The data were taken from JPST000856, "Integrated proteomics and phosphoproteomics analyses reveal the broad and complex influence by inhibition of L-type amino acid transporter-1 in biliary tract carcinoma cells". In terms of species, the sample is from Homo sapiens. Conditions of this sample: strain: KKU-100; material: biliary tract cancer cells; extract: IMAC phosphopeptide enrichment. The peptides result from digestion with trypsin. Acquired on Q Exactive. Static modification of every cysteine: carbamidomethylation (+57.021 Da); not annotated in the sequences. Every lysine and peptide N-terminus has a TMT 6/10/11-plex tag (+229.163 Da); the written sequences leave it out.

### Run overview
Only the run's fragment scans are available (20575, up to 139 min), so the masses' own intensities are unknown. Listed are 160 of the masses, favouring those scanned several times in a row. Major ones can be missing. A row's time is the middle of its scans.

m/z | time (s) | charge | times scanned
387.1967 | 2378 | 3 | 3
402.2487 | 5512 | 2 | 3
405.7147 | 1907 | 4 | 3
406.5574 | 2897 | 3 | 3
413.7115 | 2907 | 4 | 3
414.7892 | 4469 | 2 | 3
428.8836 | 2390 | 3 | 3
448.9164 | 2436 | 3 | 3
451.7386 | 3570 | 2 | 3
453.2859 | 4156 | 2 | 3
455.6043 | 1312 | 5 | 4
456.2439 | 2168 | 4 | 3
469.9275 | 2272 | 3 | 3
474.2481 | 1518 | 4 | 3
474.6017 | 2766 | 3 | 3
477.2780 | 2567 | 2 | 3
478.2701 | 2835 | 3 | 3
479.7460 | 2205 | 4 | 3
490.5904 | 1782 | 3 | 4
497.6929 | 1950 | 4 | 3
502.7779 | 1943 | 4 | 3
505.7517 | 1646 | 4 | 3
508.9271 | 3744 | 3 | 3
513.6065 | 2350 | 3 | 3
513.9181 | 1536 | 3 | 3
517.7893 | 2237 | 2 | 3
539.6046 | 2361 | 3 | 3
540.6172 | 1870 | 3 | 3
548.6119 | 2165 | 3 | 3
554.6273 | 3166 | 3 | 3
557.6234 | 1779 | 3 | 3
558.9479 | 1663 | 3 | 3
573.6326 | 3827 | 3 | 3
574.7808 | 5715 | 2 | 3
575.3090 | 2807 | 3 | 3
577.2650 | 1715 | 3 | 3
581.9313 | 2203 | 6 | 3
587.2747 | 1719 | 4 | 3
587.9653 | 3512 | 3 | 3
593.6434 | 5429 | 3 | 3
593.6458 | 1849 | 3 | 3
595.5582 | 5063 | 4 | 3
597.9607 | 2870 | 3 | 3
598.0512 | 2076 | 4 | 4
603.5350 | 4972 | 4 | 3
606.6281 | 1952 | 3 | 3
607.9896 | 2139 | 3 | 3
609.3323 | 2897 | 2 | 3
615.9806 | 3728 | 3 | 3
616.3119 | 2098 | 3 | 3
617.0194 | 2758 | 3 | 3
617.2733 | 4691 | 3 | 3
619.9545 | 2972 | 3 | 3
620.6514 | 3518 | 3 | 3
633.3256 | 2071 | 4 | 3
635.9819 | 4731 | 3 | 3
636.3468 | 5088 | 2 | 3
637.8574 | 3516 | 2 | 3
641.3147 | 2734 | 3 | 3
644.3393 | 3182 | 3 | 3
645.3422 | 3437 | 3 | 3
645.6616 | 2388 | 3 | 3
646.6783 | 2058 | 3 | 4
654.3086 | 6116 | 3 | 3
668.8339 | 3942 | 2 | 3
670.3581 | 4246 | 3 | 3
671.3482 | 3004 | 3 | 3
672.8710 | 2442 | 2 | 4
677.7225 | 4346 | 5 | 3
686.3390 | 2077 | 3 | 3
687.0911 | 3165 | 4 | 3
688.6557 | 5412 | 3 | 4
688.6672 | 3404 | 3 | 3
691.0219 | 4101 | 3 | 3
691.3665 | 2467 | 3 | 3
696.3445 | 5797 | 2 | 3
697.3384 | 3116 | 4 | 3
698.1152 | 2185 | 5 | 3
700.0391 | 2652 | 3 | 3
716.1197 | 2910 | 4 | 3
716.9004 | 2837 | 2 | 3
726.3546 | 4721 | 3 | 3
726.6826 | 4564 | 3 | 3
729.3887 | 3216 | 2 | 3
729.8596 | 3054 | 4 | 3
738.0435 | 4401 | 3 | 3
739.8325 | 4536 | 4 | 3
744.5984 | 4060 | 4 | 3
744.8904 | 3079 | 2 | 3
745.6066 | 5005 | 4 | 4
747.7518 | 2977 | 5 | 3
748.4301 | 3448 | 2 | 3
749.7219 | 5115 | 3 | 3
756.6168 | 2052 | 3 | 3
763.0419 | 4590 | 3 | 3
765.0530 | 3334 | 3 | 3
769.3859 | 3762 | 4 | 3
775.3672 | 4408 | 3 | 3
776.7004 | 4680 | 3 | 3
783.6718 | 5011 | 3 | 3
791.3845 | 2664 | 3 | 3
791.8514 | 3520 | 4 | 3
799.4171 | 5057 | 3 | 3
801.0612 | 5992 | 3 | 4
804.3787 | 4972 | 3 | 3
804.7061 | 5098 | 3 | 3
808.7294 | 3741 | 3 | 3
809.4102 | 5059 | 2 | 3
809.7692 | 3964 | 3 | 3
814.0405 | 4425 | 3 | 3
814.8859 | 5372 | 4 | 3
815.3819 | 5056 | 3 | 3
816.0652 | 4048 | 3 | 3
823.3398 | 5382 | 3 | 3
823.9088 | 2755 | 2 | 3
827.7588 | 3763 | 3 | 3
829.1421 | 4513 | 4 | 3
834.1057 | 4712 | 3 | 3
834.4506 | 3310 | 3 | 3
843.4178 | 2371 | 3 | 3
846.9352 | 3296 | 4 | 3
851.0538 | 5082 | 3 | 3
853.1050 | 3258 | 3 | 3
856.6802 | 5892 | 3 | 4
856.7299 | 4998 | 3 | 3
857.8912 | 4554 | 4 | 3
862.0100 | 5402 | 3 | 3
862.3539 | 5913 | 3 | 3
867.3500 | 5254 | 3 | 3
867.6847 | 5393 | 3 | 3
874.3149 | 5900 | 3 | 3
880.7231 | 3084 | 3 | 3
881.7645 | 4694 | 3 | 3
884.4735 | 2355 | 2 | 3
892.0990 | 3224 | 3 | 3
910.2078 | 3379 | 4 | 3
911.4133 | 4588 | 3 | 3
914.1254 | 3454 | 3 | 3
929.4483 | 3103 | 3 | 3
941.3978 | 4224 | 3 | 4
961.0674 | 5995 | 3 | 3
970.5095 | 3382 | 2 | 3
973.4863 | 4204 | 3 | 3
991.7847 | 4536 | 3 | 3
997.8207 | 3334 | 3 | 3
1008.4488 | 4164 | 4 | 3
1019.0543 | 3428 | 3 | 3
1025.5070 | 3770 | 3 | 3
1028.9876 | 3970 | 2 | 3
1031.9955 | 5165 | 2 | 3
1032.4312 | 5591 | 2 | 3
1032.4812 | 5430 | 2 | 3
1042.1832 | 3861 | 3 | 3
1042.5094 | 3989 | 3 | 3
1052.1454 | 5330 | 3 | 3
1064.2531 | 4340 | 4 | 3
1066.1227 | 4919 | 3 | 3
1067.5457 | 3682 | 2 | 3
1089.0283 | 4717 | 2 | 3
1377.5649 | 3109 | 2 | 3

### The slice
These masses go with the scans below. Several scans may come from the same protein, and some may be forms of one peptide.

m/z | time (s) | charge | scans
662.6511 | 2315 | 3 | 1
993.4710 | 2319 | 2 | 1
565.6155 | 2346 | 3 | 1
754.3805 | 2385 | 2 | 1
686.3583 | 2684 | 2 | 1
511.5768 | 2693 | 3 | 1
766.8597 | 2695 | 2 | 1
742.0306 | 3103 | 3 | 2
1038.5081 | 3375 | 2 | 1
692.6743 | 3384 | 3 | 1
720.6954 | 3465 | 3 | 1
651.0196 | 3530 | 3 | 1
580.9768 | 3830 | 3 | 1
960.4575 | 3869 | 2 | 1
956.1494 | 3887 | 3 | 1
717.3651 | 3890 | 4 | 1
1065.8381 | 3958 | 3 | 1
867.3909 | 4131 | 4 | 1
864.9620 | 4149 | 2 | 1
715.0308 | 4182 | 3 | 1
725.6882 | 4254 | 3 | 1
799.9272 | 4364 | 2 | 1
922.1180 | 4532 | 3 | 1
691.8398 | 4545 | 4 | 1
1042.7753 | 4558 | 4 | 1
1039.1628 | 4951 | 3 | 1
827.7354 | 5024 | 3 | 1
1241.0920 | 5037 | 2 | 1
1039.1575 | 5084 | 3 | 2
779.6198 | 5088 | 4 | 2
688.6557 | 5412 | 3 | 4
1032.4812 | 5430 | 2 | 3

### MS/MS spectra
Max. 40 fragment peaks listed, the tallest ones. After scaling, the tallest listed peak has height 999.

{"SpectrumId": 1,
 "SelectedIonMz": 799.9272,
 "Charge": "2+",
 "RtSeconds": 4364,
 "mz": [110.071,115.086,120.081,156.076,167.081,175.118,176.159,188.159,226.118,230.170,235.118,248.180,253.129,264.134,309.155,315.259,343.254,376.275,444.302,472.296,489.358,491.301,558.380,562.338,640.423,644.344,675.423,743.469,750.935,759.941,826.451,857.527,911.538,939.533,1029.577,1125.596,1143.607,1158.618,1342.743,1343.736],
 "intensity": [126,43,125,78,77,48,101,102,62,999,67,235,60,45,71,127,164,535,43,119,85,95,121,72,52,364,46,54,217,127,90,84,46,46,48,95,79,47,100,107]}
Best match: LEGDLS[+79.9663]LADK
Probability correct: 0.99
Protein: Protein AHNAK2 (AHNAK2, Q8IVF2)
Explained peaks: 376.275 is y1 | 491.301 is y2 | 562.338 is y3 | 675.423 is y4 | 343.254 is b1 | 472.296 is b2 | 644.344 is b4 | 857.527 is y6-H3PO4 | 1029.577 is y8-H3PO4 | 1158.618 is y9-H3PO4 | 826.451 is b6-H3PO4 | 939.533 is b7-H3PO4 | 1125.596 is b9-H3PO4 | 315.259 is a1 | 444.302 is a2 | 750.935 is prec-H3PO4++ | 230.170 is intact tag

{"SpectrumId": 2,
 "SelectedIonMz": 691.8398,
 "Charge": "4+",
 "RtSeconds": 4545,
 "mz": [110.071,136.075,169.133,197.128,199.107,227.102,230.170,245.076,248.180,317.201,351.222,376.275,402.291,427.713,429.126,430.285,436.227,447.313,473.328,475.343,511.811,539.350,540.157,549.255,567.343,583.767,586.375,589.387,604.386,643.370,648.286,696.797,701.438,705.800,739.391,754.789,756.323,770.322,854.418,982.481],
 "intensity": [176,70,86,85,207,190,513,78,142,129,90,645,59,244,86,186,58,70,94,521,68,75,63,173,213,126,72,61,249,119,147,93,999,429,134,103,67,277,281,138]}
Best match: SLHGDDQDS[+79.9663]EDEVLTIPEVK
Probability correct: 0.99
Protein: Cation-independent mannose-6-phosphate receptor (IGF2R, P11717)
Explained peaks: 376.275 is y1 | 475.343 is y2 | 604.386 is y3 | 701.438 is y4 | 351.222 is y4++ | 317.201 is b1 | 430.285 is b2 | 567.343 is b3 | 739.391 is b5 | 854.418 is b6 | 427.713 is b6++ | 982.481 is b7 | 549.255 is b8++ | 754.789 is b11++ | 586.375 is y3-H2O | 583.767 is b9-H3PO4++ | 648.286 is b10-H3PO4++ | 705.800 is b11-H3PO4++ | 770.322 is b12-H3PO4++ | 402.291 is a2 | 539.350 is a3 | 199.107 is int(PE-CO) | 227.102 is int(PE) | 245.076 is int(ED) | 110.071 is immonium H | 230.170 is intact tag

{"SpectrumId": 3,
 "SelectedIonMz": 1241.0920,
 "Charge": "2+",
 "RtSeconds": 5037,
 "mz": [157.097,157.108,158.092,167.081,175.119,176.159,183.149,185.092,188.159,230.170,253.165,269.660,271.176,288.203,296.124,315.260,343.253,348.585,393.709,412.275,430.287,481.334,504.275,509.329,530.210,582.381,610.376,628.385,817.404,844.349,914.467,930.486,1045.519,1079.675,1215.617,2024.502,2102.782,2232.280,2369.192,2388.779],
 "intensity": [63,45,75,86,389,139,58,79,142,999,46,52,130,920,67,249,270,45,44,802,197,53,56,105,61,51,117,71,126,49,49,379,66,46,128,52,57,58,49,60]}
Best match: LSPTPS[+79.9663]MQDGLDLPSETDLR
Probability correct: 0.80
Runners-up: LSPT[+79.9663]PSMQDGLDLPSETDLR [0.10]; LS[+79.9663]PTPSMQDGLDLPSETDLR [0.05]
The doubt is over which residue is modified.
Protein: Cyclin-L1 (CCNL1, Q9UK58)
Explained peaks, assuming the first: 175.119 is y1 | 288.203 is y2 | 504.275 is y4 | 817.404 is y7 | 930.486 is y8 | 1045.519 is y9 | 1215.617 is y11 | 343.253 is b1 | 430.287 is b2 | 628.385 is b4 | 157.108 is y1-H2O | 158.092 is y1-NH3 | 271.176 is y2-NH3 | 412.275 is b2-H2O | 509.329 is b3-H2O | 610.376 is b4-H2O | 315.260 is a1 | 157.097 is int(SP-CO) | 167.081 is int(SP-H2O) | 185.092 is int(SP) | 530.210 is int(PSETD) | 230.170 is intact tag

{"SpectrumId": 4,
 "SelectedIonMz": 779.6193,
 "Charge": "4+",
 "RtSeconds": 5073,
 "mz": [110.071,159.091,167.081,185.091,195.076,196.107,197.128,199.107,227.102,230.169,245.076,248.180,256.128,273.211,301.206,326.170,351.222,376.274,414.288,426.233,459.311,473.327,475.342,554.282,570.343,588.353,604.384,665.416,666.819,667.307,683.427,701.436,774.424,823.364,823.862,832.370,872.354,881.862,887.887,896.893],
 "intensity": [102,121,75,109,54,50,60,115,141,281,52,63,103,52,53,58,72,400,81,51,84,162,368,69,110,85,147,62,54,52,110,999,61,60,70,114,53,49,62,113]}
Best match: ALSS[+79.9663]LHGDDQDSEDEVLT[+79.9663]IPEVK
Probability correct: 0.20
Runners-up: ALSS[+79.9663]LHGDDQDS[+79.9663]EDEVLTIPEVK [0.20]; ALS[+79.9663]SLHGDDQDSEDEVLT[+79.9663]IPEVK [0.20]; ALS[+79.9663]SLHGDDQDS[+79.9663]EDEVLTIPEVK [0.20]
The doubt is over which residue is modified.
Protein: Cation-independent mannose-6-phosphate receptor (IGF2R, P11717)
Explained peaks, assuming the first: 376.274 is y1 | 475.342 is y2 | 604.384 is y3 | 701.436 is y4 | 351.222 is y4++ | 301.206 is b1 | 414.288 is b2 | 667.307 is b10++ | 570.343 is b4-H3PO4 | 683.427 is b5-H3PO4 | 554.282 is b9-H3PO4++ | 273.211 is a1 | 473.327 is a3 | 199.107 is int(PE-CO) | 227.102 is int(PE) | 245.076 is int(ED) | 326.170 is int(PEV) | 110.071 is immonium H | 230.169 is intact tag

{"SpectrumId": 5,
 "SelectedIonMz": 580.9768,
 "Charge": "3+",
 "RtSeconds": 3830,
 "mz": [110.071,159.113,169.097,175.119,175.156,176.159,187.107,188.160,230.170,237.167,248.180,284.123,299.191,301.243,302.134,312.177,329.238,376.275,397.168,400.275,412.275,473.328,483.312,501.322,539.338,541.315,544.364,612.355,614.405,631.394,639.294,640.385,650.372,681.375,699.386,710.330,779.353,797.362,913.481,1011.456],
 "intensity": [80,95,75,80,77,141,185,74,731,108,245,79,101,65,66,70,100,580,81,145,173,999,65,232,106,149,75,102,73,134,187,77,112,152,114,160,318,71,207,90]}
Best match: S[+79.9663]IEASVDVSAPK
Probability correct: 0.99
Protein: Protein AHNAK2 (AHNAK2, Q8IVF2)
Explained peaks: 376.275 is y1 | 473.328 is y2 | 237.167 is y2++ | 544.364 is y3 | 631.394 is y4 | 397.168 is b1 | 639.294 is b3 | 710.330 is b4 | 797.362 is b5 | 1011.456 is b7 | 412.275 is b2-H3PO4 | 541.315 is b3-H3PO4 | 612.355 is b4-H3PO4 | 699.386 is b5-H3PO4 | 779.353 is b5-H2O | 913.481 is b7-H3PO4 | 159.113 is int(SV-CO) | 169.097 is int(AP) | 187.107 is int(SV) | 284.123 is int(SVD-H2O) | 302.134 is int(SVD) | 230.170 is intact tag

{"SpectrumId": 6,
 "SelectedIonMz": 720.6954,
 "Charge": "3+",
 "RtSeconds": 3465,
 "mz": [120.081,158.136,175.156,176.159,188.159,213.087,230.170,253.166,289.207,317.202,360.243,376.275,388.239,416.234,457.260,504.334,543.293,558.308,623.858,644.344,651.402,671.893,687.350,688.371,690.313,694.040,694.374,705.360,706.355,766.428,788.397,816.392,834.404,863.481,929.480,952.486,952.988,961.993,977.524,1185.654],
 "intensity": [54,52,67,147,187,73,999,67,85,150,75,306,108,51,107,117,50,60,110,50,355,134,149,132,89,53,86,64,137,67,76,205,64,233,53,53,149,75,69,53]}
Best match: SAS[+79.9663]TEELRNPDFQK
Probability correct: 0.75
Runners-up: SAST[+79.9663]EELRNPDFQK [0.20]
The doubt is over which residue is modified.
Protein: KN motif and ankyrin repeat domain-containing protein 1 (KANK1, Q14678)
Explained peaks, assuming the first: 376.275 is y1 | 504.334 is y2 | 651.402 is y3 | 766.428 is y4 | 863.481 is y5 | 977.524 is y6 | 623.858 is y8++ | 317.202 is b1 | 388.239 is b2 | 457.260 is b3-H3PO4 | 558.308 is b4-H3PO4 | 687.350 is b5-H3PO4 | 816.392 is b6-H3PO4 | 929.480 is b7-H3PO4 | 543.293 is b8-H3PO4++ | 706.355 is b11-H3PO4++ | 289.207 is a1 | 360.243 is a2 | 213.087 is int(PD) | 120.081 is immonium F | 230.170 is intact tag

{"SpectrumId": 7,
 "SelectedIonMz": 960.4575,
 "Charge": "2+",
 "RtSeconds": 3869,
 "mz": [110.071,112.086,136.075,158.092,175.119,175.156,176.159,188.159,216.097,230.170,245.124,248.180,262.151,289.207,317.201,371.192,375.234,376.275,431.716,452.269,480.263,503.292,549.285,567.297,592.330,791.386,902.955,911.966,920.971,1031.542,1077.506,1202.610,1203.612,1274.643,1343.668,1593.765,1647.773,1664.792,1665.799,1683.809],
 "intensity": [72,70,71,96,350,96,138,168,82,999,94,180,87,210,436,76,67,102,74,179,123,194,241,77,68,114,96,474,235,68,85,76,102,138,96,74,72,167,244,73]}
Best match: SYS[+79.9663]AGNASQLEQLSR
Probability correct: 0.99
Protein: KN motif and ankyrin repeat domain-containing protein 1 (KANK1, Q14678)
Explained peaks: 175.119 is y1 | 262.151 is y2 | 375.234 is y3 | 503.292 is y4 | 1031.542 is y9 | 1202.610 is y11 | 317.201 is b1 | 480.263 is b2 | 158.092 is y1-NH3 | 245.124 is y2-NH3 | 549.285 is b3-H3PO4 | 791.386 is b6-H3PO4 | 1077.506 is b9-H3PO4 | 289.207 is a1 | 452.269 is a2 | 371.192 is int(QLE) | 112.086 is immonium R-NH3 | 136.075 is immonium Y | 230.170 is intact tag | 1203.612 is y11 M+1

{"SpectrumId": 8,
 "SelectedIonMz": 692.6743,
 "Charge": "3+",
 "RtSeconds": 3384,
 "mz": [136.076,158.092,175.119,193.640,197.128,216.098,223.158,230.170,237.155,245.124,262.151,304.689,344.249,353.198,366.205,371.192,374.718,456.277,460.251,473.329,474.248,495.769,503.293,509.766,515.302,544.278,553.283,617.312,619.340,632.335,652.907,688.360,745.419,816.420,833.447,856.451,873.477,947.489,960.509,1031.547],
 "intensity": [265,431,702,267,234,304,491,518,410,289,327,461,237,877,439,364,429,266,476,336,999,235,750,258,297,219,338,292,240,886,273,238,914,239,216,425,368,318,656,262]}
Relative to scan 7, the neutral mass is about 156.10 Da heavier. Recurring here: scan 7's y1, y2, y4 and y9.
Best match: RSYS[+79.9663]AGNASQLEQLSR
Probability correct: 0.99
Protein: KN motif and ankyrin repeat domain-containing protein 1 (KANK1, Q14678)
Explained peaks: 175.119 is y1 | 262.151 is y2 | 503.293 is y4 | 632.335 is y5 | 745.419 is y6 | 873.477 is y7 | 960.509 is y8 | 1031.547 is y9 | 193.640 is b1++ | 237.155 is b2++ | 158.092 is y1-NH3 | 245.124 is y2-NH3 | 856.451 is y7-NH3 | 456.277 is b2-NH3 | 619.340 is b3-NH3 | 353.198 is b4-H3PO4++ | 833.447 is b6-H3PO4 | 947.489 is b7-H3PO4 | 474.248 is b7-H3PO4++ | 509.766 is b8-H3PO4++ | 553.283 is b9-H3PO4++ | 617.312 is b10-H3PO4++ | 216.098 is int(SQ) | 371.192 is int(QLE) | 136.076 is immonium Y | 230.170 is intact tag

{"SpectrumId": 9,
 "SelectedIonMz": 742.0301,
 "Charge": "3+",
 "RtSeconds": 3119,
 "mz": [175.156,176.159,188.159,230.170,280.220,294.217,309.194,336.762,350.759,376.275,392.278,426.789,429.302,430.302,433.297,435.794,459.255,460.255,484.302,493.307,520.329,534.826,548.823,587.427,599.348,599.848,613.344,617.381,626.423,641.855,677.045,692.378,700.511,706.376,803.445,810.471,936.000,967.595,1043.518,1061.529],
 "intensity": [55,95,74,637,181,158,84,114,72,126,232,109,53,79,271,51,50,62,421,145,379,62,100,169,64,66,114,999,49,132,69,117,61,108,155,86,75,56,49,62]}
Best match: KLT[+79.9663]S[+79.9663]DEEGEPSGK
Probability correct: 0.99
Protein: RNA polymerase-associated protein LEO1 (LEO1, Q8WVC0)
Explained peaks: 376.275 is y1 | 433.297 is y2 | 520.329 is y3 | 617.381 is y4 | 309.194 is y4++ | 803.445 is y6 | 1061.529 is y8 | 587.427 is b1 | 294.217 is b1++ | 700.511 is b2 | 350.759 is b2++ | 1043.518 is y8-H2O | 392.278 is b3-H3PO4++ | 230.170 is intact tag

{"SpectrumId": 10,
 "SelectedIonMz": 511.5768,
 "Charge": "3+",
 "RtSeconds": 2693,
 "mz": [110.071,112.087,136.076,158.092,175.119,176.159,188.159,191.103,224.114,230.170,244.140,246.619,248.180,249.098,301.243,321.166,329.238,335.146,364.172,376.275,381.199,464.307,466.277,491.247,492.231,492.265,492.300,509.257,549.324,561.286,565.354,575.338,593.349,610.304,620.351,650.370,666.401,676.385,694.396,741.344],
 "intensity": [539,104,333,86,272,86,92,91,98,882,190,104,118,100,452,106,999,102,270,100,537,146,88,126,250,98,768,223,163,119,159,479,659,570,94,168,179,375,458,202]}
Best match: VYTTMTQHS[+79.9663]R
Probability correct: 0.99
Protein: Protein AHNAK2 (AHNAK2, Q8IVF2)
Explained peaks: 175.119 is y1 | 329.238 is b1 | 492.300 is b2 | 593.349 is b3 | 694.396 is b4 | 158.092 is y1-NH3 | 244.140 is y2-H3PO4 | 381.199 is y3-H3PO4 | 191.103 is y3-H3PO4++ | 509.257 is y4-H3PO4 | 610.304 is y5-H3PO4 | 741.344 is y6-H3PO4 | 575.338 is b3-H2O | 676.385 is b4-H2O | 301.243 is a1 | 464.307 is a2 | 565.354 is a3 | 666.401 is a4 | 110.071 is immonium H | 112.087 is immonium R-NH3 | 136.076 is immonium Y | 230.170 is intact tag

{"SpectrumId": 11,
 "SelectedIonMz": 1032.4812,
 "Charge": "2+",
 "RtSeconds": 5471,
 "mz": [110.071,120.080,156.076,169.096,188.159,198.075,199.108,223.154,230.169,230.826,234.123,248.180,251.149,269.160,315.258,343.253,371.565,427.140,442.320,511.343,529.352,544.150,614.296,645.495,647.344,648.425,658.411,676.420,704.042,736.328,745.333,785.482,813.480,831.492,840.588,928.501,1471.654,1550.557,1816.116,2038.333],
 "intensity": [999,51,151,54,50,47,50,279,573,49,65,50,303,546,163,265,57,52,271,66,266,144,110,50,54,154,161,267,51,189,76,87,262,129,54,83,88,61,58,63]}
Best match: LVSFHDDS[+79.9663]DEDLLHI
Probability correct: 0.99
Protein: Cation-independent mannose-6-phosphate receptor (IGF2R, P11717)
Explained peaks: 269.160 is y2 | 343.253 is b1 | 442.320 is b2 | 529.352 is b3 | 676.420 is b4 | 813.480 is b5 | 928.501 is b6 | 251.149 is y2-H2O | 511.343 is b3-H2O | 658.411 is b4-H2O | 614.296 is b9-H3PO4++ | 1471.654 is b11-H3PO4 | 736.328 is b11-H3PO4++ | 315.258 is a1 | 648.425 is a4 | 785.482 is a5 | 110.071 is immonium H | 120.080 is immonium F | 230.169 is intact tag

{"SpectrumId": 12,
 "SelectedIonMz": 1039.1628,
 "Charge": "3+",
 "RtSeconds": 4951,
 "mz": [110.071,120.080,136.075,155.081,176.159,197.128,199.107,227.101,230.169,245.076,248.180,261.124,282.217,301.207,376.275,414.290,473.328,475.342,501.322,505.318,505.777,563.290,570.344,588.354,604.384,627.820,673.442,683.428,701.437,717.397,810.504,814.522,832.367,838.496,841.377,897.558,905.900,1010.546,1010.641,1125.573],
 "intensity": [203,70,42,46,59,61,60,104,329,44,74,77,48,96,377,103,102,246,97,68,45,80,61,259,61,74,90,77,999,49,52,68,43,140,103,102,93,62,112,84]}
Relative to scan 2, this peptide measures about 351.14 Da heavier. Recurring here: scan 2's y1, y2 and y3.
Best match: ALSSLHGDDQDS[+79.9663]EDEVLT[+79.9663]IPEVK
Probability correct: 0.90
Protein: Cation-independent mannose-6-phosphate receptor (IGF2R, P11717)
Explained peaks: 376.275 is y1 | 475.342 is y2 | 604.384 is y3 | 814.522 is y5 | 301.207 is b1 | 414.290 is b2 | 501.322 is b3 | 588.354 is b4 | 701.437 is b5 | 838.496 is b6 | 1010.546 is b8 | 505.777 is b8++ | 1125.573 is b9 | 563.290 is b9++ | 897.558 is y6-H3PO4 | 1010.641 is y7-H3PO4 | 570.344 is b4-H2O | 683.428 is b5-H2O | 841.377 is b14-H3PO4++ | 905.900 is b15-H3PO4++ | 473.328 is a3 | 673.442 is a5 | 810.504 is a6 | 199.107 is int(PE-CO) | 227.101 is int(PE) | 245.076 is int(ED) | 110.071 is immonium H | 230.169 is intact tag

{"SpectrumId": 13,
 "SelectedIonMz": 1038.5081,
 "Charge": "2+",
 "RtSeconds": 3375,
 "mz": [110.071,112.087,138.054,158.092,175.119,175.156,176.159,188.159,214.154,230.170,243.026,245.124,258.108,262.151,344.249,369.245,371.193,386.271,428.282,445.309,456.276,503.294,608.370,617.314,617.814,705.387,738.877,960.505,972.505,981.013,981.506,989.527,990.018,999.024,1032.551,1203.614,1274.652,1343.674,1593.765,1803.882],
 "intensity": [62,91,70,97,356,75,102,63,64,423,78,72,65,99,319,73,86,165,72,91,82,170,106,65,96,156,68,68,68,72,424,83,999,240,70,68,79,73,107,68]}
The same neutral mass as scan 8, at another charge and at about the same time. Recurring here: scan 8's y1, y2, y4 and y8.
Best match: RSYS[+79.9663]AGNASQLEQLSR
Probability correct: 0.65
Runners-up: RS[+79.9663]YSAGNASQLEQLSR [0.15]; RSYSAGNAS[+79.9663]QLEQLSR [0.05]
The doubt is over which residue is modified.
Protein: KN motif and ankyrin repeat domain-containing protein 1 (KANK1, Q14678)
Explained peaks, assuming the first: 175.119 is y1 | 262.151 is y2 | 503.294 is y4 | 960.505 is y8 | 386.271 is b1 | 158.092 is y1-NH3 | 245.124 is y2-NH3 | 456.276 is b2-NH3 | 705.387 is b4-H3PO4 | 617.314 is b10-H3PO4++ | 445.309 is a2 | 608.370 is a3 | 989.527 is prec-H3PO4++ | 371.193 is int(QLE) | 112.087 is immonium R-NH3 | 230.170 is intact tag | 617.814 is b10-H3PO4++ M+1

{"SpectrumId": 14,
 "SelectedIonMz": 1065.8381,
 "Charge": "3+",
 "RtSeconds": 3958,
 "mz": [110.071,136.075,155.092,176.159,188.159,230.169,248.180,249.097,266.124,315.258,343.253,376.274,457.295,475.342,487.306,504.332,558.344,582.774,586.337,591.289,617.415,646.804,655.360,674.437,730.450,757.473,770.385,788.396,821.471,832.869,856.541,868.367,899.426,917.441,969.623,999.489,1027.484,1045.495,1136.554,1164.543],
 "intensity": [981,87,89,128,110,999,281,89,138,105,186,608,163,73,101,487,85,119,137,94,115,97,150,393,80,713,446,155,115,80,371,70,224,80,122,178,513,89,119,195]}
Best match: LNES[+79.9663]DEQHQENEGTNQLVM[+15.9949]GIQK
Probability correct: 0.99
Protein: Transcription initiation factor TFIID subunit 7 (TAF7, Q15545)
Explained peaks: 376.274 is y1 | 504.332 is y2 | 617.415 is y3 | 674.437 is y4 | 821.471 is y5 | 343.253 is b1 | 457.295 is b2 | 586.337 is b3 | 868.367 is b5 | 487.306 is y2-NH3 | 757.473 is y5-CH4SO | 856.541 is y6-CH4SO | 969.623 is y7-CH4SO | 655.360 is b4-H3PO4 | 770.385 is b5-H3PO4 | 899.426 is b6-H3PO4 | 1027.484 is b7-H3PO4 | 1164.543 is b8-H3PO4 | 582.774 is b8-H3PO4++ | 646.804 is b9-H3PO4++ | 832.869 is b12-H3PO4++ | 315.258 is a1 | 558.344 is a3 | 266.124 is int(QH) | 110.071 is immonium H | 230.169 is intact tag

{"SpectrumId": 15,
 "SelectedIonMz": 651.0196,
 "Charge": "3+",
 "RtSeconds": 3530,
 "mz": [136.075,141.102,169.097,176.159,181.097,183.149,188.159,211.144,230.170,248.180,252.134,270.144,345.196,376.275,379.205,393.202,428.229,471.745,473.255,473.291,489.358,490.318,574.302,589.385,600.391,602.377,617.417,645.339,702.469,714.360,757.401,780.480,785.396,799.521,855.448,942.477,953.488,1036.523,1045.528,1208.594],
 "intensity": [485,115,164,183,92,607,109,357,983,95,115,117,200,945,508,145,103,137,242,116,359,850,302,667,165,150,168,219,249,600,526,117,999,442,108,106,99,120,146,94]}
Best match: DQTAS[+79.9663]APATPLVNK
Probability correct: 0.90
Protein: Cordon-bleu protein-like 1 (COBLL1, Q53SF7)
Explained peaks: 376.275 is y1 | 490.318 is y2 | 589.385 is y3 | 702.469 is y4 | 799.521 is y5 | 345.196 is b1 | 473.255 is b2 | 574.302 is b3 | 645.339 is b4 | 473.291 is y2-NH3 | 714.360 is b5-H3PO4 | 785.396 is b6-H3PO4 | 953.488 is b8-H3PO4 | 141.102 is int(AP-CO) | 169.097 is int(AP) | 183.149 is int(PL-CO) | 211.144 is int(PL) | 252.134 is int(PAT-H2O) | 270.144 is int(PAT) | 230.170 is intact tag

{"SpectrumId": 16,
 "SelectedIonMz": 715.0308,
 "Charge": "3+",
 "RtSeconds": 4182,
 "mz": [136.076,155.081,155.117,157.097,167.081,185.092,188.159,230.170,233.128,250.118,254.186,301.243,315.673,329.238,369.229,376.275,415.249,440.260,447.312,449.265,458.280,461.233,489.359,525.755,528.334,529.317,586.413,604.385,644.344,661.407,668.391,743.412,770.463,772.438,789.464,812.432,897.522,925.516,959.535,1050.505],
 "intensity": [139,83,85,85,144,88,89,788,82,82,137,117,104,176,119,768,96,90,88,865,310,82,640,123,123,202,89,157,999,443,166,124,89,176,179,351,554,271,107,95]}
Best match: VEADVS[+79.9663]LPSM[+15.9949]QGDLK
Probability correct: 0.95
Protein: Protein AHNAK2 (AHNAK2, Q8IVF2)
Explained peaks: 376.275 is y1 | 489.359 is y2 | 604.385 is y3 | 661.407 is y4 | 789.464 is y5 | 329.238 is b1 | 458.280 is b2 | 529.317 is b3 | 644.344 is b4 | 743.412 is b5 | 772.438 is y5-NH3 | 959.535 is y7-CH4SO | 812.432 is b6-H3PO4 | 925.516 is b7-H3PO4 | 301.243 is a1 | 157.097 is int(PS-CO) | 167.081 is int(PS-H2O) | 185.092 is int(PS) | 230.170 is intact tag

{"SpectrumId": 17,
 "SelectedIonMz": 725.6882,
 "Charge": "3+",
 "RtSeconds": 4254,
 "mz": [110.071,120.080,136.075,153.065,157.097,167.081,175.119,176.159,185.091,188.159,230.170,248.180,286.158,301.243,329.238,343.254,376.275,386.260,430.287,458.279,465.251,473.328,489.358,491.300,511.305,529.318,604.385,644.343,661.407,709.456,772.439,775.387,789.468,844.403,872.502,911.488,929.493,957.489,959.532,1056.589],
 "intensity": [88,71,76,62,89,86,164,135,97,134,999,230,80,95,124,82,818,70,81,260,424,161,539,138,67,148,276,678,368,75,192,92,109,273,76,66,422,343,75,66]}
Best match: VEADMS[+79.9663]LPSM[+15.9949]QGDLK
Probability correct: 0.95
Protein: Protein AHNAK2 (AHNAK2, Q8IVF2)
Explained peaks: 376.275 is y1 | 489.358 is y2 | 604.385 is y3 | 661.407 is y4 | 789.468 is y5 | 329.238 is b1 | 458.279 is b2 | 529.318 is b3 | 644.343 is b4 | 775.387 is b5 | 772.439 is y5-NH3 | 872.502 is y6-CH4SO | 959.532 is y7-CH4SO | 1056.589 is y8-CH4SO | 511.305 is b3-H2O | 844.403 is b6-H3PO4 | 957.489 is b7-H3PO4 | 301.243 is a1 | 430.287 is a2 | 157.097 is int(PS-CO) | 167.081 is int(PS-H2O) | 185.091 is int(PS) | 230.170 is intact tag

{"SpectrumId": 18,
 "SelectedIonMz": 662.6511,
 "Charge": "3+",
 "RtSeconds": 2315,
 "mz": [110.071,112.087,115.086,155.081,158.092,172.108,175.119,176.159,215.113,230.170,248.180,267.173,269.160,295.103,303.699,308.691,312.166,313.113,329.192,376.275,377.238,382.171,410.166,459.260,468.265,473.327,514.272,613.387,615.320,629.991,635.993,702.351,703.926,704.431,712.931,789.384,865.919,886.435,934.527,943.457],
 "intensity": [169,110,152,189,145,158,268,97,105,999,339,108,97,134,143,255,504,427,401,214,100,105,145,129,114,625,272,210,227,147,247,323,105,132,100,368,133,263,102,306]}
Best match: FRT[+79.9663]GSGQGPSSTGQPGR
Probability correct: 0.80
Runners-up: FRTGS[+79.9663]GQGPSSTGQPGR [0.20]
The doubt is over which residue is modified.
Protein: Protein AHNAK2 (AHNAK2, Q8IVF2)
Explained peaks, assuming the first: 175.119 is y1 | 329.192 is y3 | 514.272 is y5 | 615.320 is y6 | 702.351 is y7 | 789.384 is y8 | 886.435 is y9 | 943.457 is y10 | 377.238 is b1 | 267.173 is b2++ | 158.092 is y1-NH3 | 215.113 is y2-NH3 | 312.166 is y3-NH3 | 308.691 is b3-H3PO4++ | 629.991 is prec-H3PO4+++ | 155.081 is int(GP) | 112.087 is immonium R-NH3 | 230.170 is intact tag

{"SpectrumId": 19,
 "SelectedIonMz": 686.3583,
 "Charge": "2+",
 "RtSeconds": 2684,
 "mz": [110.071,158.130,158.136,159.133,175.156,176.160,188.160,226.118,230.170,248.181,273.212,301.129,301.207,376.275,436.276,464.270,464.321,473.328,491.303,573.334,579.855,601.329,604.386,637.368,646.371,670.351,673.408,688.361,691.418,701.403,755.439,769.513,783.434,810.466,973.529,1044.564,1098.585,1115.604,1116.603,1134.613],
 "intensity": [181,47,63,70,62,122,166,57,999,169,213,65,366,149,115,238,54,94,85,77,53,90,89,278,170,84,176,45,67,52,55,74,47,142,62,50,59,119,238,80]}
Best match: AYHS[+79.9663]LKD
Probability correct: 0.99
Protein: Plakophilin-2 (PKP2, Q99959)
Explained peaks: 491.303 is y2 | 604.386 is y3 | 301.207 is b1 | 464.270 is b2 | 601.329 is b3 | 673.408 is y4-H3PO4 | 810.466 is y5-H3PO4 | 973.529 is y6-H3PO4 | 670.351 is b4-H3PO4 | 783.434 is b5-H3PO4 | 273.212 is a1 | 436.276 is a2 | 573.334 is a3 | 637.368 is prec-H3PO4++ | 301.129 is int(YH) | 110.071 is immonium H | 230.170 is intact tag

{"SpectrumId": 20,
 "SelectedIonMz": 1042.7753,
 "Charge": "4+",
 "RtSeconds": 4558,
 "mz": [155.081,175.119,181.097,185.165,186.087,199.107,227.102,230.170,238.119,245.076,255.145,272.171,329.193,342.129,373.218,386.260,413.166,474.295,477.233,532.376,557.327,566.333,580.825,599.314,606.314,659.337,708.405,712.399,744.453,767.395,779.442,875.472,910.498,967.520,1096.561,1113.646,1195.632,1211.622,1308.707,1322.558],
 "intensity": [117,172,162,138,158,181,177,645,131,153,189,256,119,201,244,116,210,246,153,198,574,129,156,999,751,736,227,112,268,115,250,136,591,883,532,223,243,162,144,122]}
Best match: SCLS[+79.9663]PKPPQGQEQQGQEDEVVLVEGPTLPETPR
Probability correct: 0.90
Protein: NFATC2-interacting protein (NFATC2IP, Q8NCF5)
Explained peaks: 175.119 is y1 | 272.171 is y2 | 373.218 is y3 | 599.314 is y5 | 712.399 is y6 | 910.498 is y8 | 967.520 is y9 | 1096.561 is y10 | 1195.632 is y11 | 1308.707 is y12 | 477.233 is b2 | 1211.622 is b6 | 606.314 is b6++ | 767.395 is b9++ | 255.145 is y2-NH3 | 659.337 is b4-H3PO4 | 1113.646 is b6-H3PO4 | 557.327 is b6-H3PO4++ | 875.472 is b12-H3PO4++ | 155.081 is int(GP) | 181.097 is int(PT-H2O) | 186.087 is int(QG) | 199.107 is int(PT) | 227.102 is int(PE) | 245.076 is int(ED) | 230.170 is intact tag

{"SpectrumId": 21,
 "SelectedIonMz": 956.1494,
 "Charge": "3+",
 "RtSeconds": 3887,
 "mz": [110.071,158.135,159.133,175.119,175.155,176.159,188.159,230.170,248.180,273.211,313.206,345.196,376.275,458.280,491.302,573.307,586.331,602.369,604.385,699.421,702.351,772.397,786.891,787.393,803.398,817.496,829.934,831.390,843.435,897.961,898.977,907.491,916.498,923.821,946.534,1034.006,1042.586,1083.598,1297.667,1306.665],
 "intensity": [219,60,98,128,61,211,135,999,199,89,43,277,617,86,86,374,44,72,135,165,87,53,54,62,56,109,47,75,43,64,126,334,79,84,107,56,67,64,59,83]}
Best match: DLDEEGS[+79.9663]EKELHENVLDK
Probability correct: 0.99
Protein: 17S U2 SnRNP complex component HTATSF1 (HTATSF1, O43719)
Explained peaks: 376.275 is y1 | 491.302 is y2 | 604.385 is y3 | 817.496 is y5 | 946.534 is y6 | 1083.598 is y7 | 345.196 is b1 | 458.280 is b2 | 573.307 is b3 | 702.351 is b4 | 831.390 is b5 | 786.891 is b10-H3PO4++ | 843.435 is b11-H3PO4++ | 803.398 is a5 | 110.071 is immonium H | 230.170 is intact tag | 787.393 is b10-H3PO4++ M+1

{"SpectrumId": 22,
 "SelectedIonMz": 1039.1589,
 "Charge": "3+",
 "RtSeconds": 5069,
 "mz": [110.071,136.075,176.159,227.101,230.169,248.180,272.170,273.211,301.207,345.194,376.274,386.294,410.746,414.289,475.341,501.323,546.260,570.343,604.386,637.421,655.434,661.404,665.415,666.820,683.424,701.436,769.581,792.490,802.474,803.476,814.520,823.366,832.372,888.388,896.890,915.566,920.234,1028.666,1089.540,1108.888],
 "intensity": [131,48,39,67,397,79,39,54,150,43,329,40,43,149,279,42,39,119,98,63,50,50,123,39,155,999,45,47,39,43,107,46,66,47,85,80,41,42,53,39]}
Same precursor as scan 12, but 2 min later. A modification may sit on another residue here, which would move the fragments between the two sites. The peaks in common include scan 12's b1, b2, b3, y1, y2, y3 and y5.
Best match: ALSS[+79.9663]LHGDDQDS[+79.9663]EDEVLTIPEVK
Probability correct: 0.95
Protein: Cation-independent mannose-6-phosphate receptor (IGF2R, P11717)
Explained peaks: 376.274 is y1 | 475.341 is y2 | 604.386 is y3 | 701.436 is y4 | 814.520 is y5 | 915.566 is y6 | 301.207 is b1 | 414.289 is b2 | 501.323 is b3 | 570.343 is b4-H3PO4 | 683.424 is b5-H3PO4 | 410.746 is b6-H3PO4++ | 273.211 is a1 | 386.294 is a2 | 227.101 is int(PE) | 110.071 is immonium H | 230.169 is intact tag

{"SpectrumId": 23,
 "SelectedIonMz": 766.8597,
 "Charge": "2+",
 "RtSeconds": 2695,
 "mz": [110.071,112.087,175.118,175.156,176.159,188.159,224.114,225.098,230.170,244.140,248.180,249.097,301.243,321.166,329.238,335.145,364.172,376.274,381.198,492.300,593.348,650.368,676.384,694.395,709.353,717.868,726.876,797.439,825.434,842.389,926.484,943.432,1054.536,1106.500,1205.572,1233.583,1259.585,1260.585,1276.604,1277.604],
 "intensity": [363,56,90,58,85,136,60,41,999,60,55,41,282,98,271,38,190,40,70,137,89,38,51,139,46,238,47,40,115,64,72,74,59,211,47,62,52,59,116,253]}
The same neutral mass as scan 10, at another charge and at about the same time. The peaks in common include that scan's b1, b2, b3, b4 and y1.
Best match: VYTTMTQHS[+79.9663]R
Probability correct: 0.99
Protein: Protein AHNAK2 (AHNAK2, Q8IVF2)
Explained peaks: 175.118 is y1 | 329.238 is b1 | 492.300 is b2 | 593.348 is b3 | 694.395 is b4 | 825.434 is b5 | 926.484 is b6 | 1054.536 is b7 | 244.140 is y2-H3PO4 | 381.198 is y3-H3PO4 | 842.389 is y7-H3PO4 | 943.432 is y8-H3PO4 | 1106.500 is y9-H3PO4 | 676.384 is b4-H2O | 301.243 is a1 | 797.439 is a5 | 717.868 is prec-H3PO4++ | 110.071 is immonium H | 112.087 is immonium R-NH3 | 230.170 is intact tag

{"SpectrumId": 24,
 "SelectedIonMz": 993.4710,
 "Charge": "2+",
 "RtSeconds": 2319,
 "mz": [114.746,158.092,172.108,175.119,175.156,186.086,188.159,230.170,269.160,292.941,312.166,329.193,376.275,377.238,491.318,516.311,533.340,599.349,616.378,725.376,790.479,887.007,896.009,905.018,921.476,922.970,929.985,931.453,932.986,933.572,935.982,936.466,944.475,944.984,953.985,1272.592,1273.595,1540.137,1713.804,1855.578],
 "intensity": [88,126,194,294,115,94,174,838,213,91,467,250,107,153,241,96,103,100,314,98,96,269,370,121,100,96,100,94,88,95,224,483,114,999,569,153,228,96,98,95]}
Best match: FRT[+79.9663]GSGQGPSSTGQPGR
Probability correct: 0.85
Protein: Protein AHNAK2 (AHNAK2, Q8IVF2)
Explained peaks: 175.119 is y1 | 329.193 is y3 | 1272.592 is y14 | 377.238 is b1 | 533.340 is b2 | 158.092 is y1-NH3 | 312.166 is y3-NH3 | 516.311 is b2-NH3 | 616.378 is b3-H3PO4 | 230.170 is intact tag | 1273.595 is y14 M+1

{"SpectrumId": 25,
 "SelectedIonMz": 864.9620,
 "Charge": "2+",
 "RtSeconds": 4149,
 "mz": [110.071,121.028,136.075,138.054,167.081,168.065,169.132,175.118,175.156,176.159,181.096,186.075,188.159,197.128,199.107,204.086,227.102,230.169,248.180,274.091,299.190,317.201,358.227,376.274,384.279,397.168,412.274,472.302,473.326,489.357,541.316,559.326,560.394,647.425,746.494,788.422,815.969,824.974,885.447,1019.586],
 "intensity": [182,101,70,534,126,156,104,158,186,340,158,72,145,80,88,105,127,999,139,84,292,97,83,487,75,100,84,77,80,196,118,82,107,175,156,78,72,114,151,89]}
Best match: S[+79.9663]IEASADVSALK
Probability correct: 0.98
Protein: Protein AHNAK2 (AHNAK2, Q8IVF2)
Explained peaks: 376.274 is y1 | 489.357 is y2 | 560.394 is y3 | 647.425 is y4 | 746.494 is y5 | 1019.586 is y8 | 397.168 is b1 | 412.274 is b2-H3PO4 | 541.316 is b3-H3PO4 | 885.447 is b7-H3PO4 | 815.969 is prec-H3PO4++ | 230.169 is intact tag

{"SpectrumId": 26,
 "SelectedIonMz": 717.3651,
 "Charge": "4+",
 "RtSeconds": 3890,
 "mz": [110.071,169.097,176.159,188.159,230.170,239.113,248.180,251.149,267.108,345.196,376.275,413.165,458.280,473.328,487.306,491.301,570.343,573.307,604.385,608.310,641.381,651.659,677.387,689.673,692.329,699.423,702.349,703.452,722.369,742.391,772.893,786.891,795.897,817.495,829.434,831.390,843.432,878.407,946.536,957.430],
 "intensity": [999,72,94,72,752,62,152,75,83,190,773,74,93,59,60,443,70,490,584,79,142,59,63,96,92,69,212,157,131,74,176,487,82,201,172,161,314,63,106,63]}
The same neutral mass as scan 21, in a different charge state and at about the same time. Shared peaks include scan 21's b3, b4, b5, y1, y2, y3, y5 and y6.
Best match: DLDEEGS[+79.9663]EKELHENVLDK
Probability correct: 0.99
Protein: 17S U2 SnRNP complex component HTATSF1 (HTATSF1, O43719)
Explained peaks: 376.275 is y1 | 491.301 is y2 | 604.385 is y3 | 703.452 is y4 | 817.495 is y5 | 946.536 is y6 | 722.369 is y14+++ | 345.196 is b1 | 458.280 is b2 | 573.307 is b3 | 702.349 is b4 | 831.390 is b5 | 957.430 is b7-H3PO4 | 786.891 is b10-H3PO4++ | 843.432 is b11-H3PO4++ | 239.113 is int(HE-CO) | 251.149 is int(LH) | 267.108 is int(HE) | 487.306 is int(EK) | 110.071 is immonium H | 230.170 is intact tag

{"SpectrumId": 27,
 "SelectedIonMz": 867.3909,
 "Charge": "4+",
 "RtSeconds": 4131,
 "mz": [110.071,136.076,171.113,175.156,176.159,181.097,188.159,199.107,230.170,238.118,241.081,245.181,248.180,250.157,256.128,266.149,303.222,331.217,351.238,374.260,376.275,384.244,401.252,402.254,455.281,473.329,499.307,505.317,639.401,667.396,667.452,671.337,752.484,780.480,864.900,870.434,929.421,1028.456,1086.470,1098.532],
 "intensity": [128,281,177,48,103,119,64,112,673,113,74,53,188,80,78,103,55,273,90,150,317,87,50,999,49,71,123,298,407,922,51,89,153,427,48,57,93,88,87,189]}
Best match: TAPPALPTGYDS[+79.9663]EEEEESRPMSYDEK
Probability correct: 0.60
Runners-up: TAPPALPT[+79.9663]GYDSEEEEESRPMSYDEK [0.15]; TAPPALPTGY[+79.9663]DSEEEEESRPMSYDEK [0.15]
The doubt is over which residue is modified.
Protein: Bromodomain-containing protein 2 (BRD2, P25440)
Explained peaks, assuming the first: 376.275 is y1 | 505.317 is y2 | 870.434 is y5 | 1098.532 is y7 | 671.337 is y9++ | 864.900 is y12++ | 929.421 is y13++ | 331.217 is b1 | 402.254 is b2 | 499.307 is b3 | 667.396 is b5 | 780.480 is b6 | 1028.456 is y15-H3PO4++ | 384.244 is b2-H2O | 303.222 is a1 | 374.260 is a2 | 639.401 is a5 | 752.484 is a6 | 171.113 is int(PT-CO) | 181.097 is int(PT-H2O) | 199.107 is int(PT) | 238.118 is int(PTG-H2O) | 256.128 is int(PTG) | 266.149 is int(APP) | 136.076 is immonium Y | 230.170 is intact tag

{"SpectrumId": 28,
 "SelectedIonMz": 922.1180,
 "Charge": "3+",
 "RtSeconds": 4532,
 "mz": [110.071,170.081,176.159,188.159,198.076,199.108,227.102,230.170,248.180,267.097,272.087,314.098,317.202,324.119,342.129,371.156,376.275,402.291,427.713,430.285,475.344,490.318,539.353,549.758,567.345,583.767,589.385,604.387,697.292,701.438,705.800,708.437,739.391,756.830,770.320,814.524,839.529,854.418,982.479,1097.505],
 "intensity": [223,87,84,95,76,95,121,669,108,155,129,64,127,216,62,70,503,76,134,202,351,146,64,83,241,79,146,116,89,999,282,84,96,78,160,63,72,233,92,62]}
Same neutral mass as scan 2, at another charge and at about the same time. The peaks in common include scan 2's b5, b6, b6++, b7, y1, y2, y3 and y4.
Best match: SLHGDDQDS[+79.9663]EDEVLTIPEVK
Probability correct: 0.99
Protein: Cation-independent mannose-6-phosphate receptor (IGF2R, P11717)
Explained peaks: 376.275 is y1 | 475.344 is y2 | 604.387 is y3 | 701.438 is y4 | 814.524 is y5 | 317.202 is b1 | 430.285 is b2 | 567.345 is b3 | 739.391 is b5 | 854.418 is b6 | 427.713 is b6++ | 982.479 is b7 | 1097.505 is b8 | 583.767 is b9-H3PO4++ | 705.800 is b11-H3PO4++ | 770.320 is b12-H3PO4++ | 402.291 is a2 | 539.353 is a3 | 199.108 is int(PE-CO) | 227.102 is int(PE) | 110.071 is immonium H | 230.170 is intact tag

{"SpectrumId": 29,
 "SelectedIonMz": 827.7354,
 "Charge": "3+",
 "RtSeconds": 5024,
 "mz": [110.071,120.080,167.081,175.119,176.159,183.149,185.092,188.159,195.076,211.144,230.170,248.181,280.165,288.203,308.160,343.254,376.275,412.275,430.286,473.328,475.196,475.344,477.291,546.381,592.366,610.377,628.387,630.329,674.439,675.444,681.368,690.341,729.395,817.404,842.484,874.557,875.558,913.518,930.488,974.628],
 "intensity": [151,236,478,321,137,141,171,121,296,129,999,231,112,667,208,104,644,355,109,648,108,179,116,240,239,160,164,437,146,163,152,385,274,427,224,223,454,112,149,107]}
Best match: LSPTPS[+79.9663]MQDGLDLPSETDLR
Probability correct: 0.40
Runners-up: LS[+79.9663]PTPSMQDGLDLPSETDLR [0.40]; LSPT[+79.9663]PSMQDGLDLPSETDLR [0.10]
The doubt is over which residue is modified.
Protein: Cyclin-L1 (CCNL1, Q9UK58)
Explained peaks, assuming the first: 175.119 is y1 | 288.203 is y2 | 817.404 is y7 | 930.488 is y8 | 343.254 is b1 | 430.286 is b2 | 628.387 is b4 | 308.160 is y5-H2O++ | 412.275 is b2-H2O | 610.377 is b4-H2O | 230.170 is intact tag

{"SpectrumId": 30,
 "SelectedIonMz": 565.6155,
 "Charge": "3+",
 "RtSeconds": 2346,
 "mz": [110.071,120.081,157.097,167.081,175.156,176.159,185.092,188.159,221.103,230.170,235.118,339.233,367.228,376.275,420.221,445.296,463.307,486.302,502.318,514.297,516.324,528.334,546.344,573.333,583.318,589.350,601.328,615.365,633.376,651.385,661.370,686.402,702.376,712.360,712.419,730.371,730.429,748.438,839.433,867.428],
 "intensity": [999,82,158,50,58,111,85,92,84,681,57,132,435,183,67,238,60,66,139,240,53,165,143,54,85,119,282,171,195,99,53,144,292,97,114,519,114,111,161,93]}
Best match: HFSEHPST[+79.9663]SK
Probability correct: 0.50
Runners-up: HFSEHPSTS[+79.9663]K [0.40]; HFSEHPS[+79.9663]TSK [0.05]
The doubt is over which residue is modified.
Protein: 17S U2 SnRNP complex component HTATSF1 (HTATSF1, O43719)
Explained peaks, assuming the first: 376.275 is y1 | 463.307 is y2 | 367.228 is b1 | 514.297 is b2 | 601.328 is b3 | 730.371 is b4 | 867.428 is b5 | 445.296 is y2-H2O | 546.344 is y3-H3PO4 | 633.376 is y4-H3PO4 | 730.429 is y5-H3PO4 | 583.318 is b3-H2O | 712.360 is b4-H2O | 339.233 is a1 | 486.302 is a2 | 573.333 is a3 | 702.376 is a4 | 839.433 is a5 | 157.097 is int(PS-CO) | 167.081 is int(PS-H2O) | 185.092 is int(PS) | 235.118 is int(HP) | 110.071 is immonium H | 120.081 is immonium F | 230.170 is intact tag

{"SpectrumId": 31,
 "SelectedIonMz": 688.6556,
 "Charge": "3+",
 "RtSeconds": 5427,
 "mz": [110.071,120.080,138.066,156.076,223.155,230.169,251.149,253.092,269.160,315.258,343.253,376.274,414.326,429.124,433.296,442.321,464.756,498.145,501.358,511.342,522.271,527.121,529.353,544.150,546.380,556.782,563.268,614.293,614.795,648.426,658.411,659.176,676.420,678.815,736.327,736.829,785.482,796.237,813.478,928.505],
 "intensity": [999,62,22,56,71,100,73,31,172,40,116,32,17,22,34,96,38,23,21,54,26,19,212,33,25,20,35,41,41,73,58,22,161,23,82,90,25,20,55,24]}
The same neutral mass as scan 11, in a different charge state. The peaks in common include that scan's b1, b2, b3, b4, b5, b6 and y2.
Best match: LVSFHDDS[+79.9663]DEDLLHI
Probability correct: 0.99
Protein: Cation-independent mannose-6-phosphate receptor (IGF2R, P11717)
Explained peaks: 269.160 is y2 | 343.253 is b1 | 442.321 is b2 | 529.353 is b3 | 676.420 is b4 | 813.478 is b5 | 928.505 is b6 | 464.756 is b6++ | 522.271 is b7++ | 251.149 is y2-H2O | 511.342 is b3-H2O | 658.411 is b4-H2O | 556.782 is b8-H3PO4++ | 614.293 is b9-H3PO4++ | 678.815 is b10-H3PO4++ | 736.327 is b11-H3PO4++ | 315.258 is a1 | 414.326 is a2 | 501.358 is a3 | 648.426 is a4 | 785.482 is a5 | 253.092 is int(HD) | 110.071 is immonium H | 120.080 is immonium F | 230.169 is intact tag | 614.795 is b9-H3PO4++ M+1 | 736.829 is b11-H3PO4++ M+1

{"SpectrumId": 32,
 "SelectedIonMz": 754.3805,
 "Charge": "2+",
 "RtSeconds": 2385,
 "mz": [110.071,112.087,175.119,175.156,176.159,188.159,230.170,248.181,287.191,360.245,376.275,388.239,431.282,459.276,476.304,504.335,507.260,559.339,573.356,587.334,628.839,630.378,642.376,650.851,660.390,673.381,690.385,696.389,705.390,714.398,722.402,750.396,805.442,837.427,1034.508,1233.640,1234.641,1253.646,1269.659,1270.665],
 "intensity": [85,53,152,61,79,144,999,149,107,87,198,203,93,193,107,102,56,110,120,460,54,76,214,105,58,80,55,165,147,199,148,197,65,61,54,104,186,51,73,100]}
Best match: GTAQYSS[+79.9663]QK
Probability correct: 0.99
Protein: Plakophilin-2 (PKP2, Q99959)
Explained peaks: 376.275 is y1 | 504.335 is y2 | 287.191 is b1 | 388.239 is b2 | 459.276 is b3 | 587.334 is b4 | 750.396 is b5 | 837.427 is b6 | 573.356 is y3-H3PO4 | 660.390 is y4-H3PO4 | 1034.508 is b8-H3PO4 | 360.245 is a2 | 431.282 is a3 | 559.339 is a4 | 722.402 is a5 | 705.390 is prec-H3PO4++ | 230.170 is intact tag

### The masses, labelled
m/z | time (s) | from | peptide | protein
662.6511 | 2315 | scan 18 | FRT[+79.9663]GSGQGPSSTGQPGR (site uncertain) | AHNAK2
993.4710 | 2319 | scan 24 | FRT[+79.9663]GSGQGPSSTGQPGR | AHNAK2
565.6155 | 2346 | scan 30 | HFSEHPST[+79.9663]SK (site uncertain) | HTATSF1
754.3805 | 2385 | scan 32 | GTAQYSS[+79.9663]QK | PKP2
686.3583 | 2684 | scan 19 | AYHS[+79.9663]LKD | PKP2
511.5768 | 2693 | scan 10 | VYTTMTQHS[+79.9663]R | AHNAK2
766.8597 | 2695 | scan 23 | VYTTMTQHS[+79.9663]R | AHNAK2
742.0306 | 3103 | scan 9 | KLT[+79.9663]S[+79.9663]DEEGEPSGK | LEO1
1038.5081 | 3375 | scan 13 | RSYS[+79.9663]AGNASQLEQLSR (site uncertain) | KANK1
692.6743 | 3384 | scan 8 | RSYS[+79.9663]AGNASQLEQLSR | KANK1
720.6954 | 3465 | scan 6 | SAS[+79.9663]TEELRNPDFQK (site uncertain) | KANK1
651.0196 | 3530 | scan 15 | DQTAS[+79.9663]APATPLVNK | COBLL1
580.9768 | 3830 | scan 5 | S[+79.9663]IEASVDVSAPK | AHNAK2
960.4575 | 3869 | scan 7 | SYS[+79.9663]AGNASQLEQLSR | KANK1
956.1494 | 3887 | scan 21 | DLDEEGS[+79.9663]EKELHENVLDK | HTATSF1
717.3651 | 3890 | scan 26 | DLDEEGS[+79.9663]EKELHENVLDK | HTATSF1
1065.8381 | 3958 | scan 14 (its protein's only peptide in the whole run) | LNES[+79.9663]DEQHQENEGTNQLVM[+15.9949]GIQK | TAF7 (rests on one peptide)
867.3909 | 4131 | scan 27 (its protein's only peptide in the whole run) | TAPPALPTGYDS[+79.9663]EEEEESRPMSYDEK (site uncertain) | BRD2 (rests on one peptide)
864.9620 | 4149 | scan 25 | S[+79.9663]IEASADVSALK | AHNAK2
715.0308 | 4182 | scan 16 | VEADVS[+79.9663]LPSM[+15.9949]QGDLK | AHNAK2
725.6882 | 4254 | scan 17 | VEADMS[+79.9663]LPSM[+15.9949]QGDLK | AHNAK2
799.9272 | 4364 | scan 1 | LEGDLS[+79.9663]LADK | AHNAK2
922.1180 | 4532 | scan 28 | SLHGDDQDS[+79.9663]EDEVLTIPEVK | IGF2R
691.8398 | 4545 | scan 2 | SLHGDDQDS[+79.9663]EDEVLTIPEVK | IGF2R
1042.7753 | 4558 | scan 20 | SCLS[+79.9663]PKPPQGQEQQGQEDEVVLVEGPTLPETPR | NFATC2IP
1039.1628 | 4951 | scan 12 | ALSSLHGDDQDS[+79.9663]EDEVLT[+79.9663]IPEVK | IGF2R
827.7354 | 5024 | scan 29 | LSPTPS[+79.9663]MQDGLDLPSETDLR (site uncertain) | CCNL1
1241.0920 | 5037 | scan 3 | LSPTPS[+79.9663]MQDGLDLPSETDLR (site uncertain) | CCNL1
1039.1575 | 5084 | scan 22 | ALSS[+79.9663]LHGDDQDS[+79.9663]EDEVLTIPEVK | IGF2R
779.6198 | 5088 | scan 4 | ALSS[+79.9663]LHGDDQDSEDEVLT[+79.9663]IPEVK (site uncertain) | IGF2R
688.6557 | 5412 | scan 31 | LVSFHDDS[+79.9663]DEDLLHI | IGF2R
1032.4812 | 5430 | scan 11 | LVSFHDDS[+79.9663]DEDLLHI | IGF2R

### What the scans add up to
- Scans 1, 5, 10, 16, 17, 18, 23, 24 and 25: 7 peptides of Protein AHNAK2 (AHNAK2, Q8IVF2). These scans cover residues 328-344, 815-824, 1181-1207, 1358-1372, 2336-2347 and 5534-5543 of its 5795 residues.
- Scans 2, 4, 11, 12, 22, 28 and 31: 3 peptides of Cation-independent mannose-6-phosphate receptor (IGF2R, P11717). These scans cover residues 2398-2420 and 2477-2491 of its 2491 residues.
- Scans 6, 7, 8 and 13: 3 peptides of KN motif and ankyrin repeat domain-containing protein 1 (KANK1, Q14678). These scans cover residues 322-337 and 879-892 of its 1352 residues.
- Scans 19 and 32: 2 peptides of Plakophilin-2 (PKP2, Q99959). These scans cover residues 126-134 and 875-881 of its 881 residues.
- Scans 21, 26 and 30: 2 peptides of 17S U2 SnRNP complex component HTATSF1 (HTATSF1, O43719). These scans cover residues 401-410 and 573-590 of its 755 residues.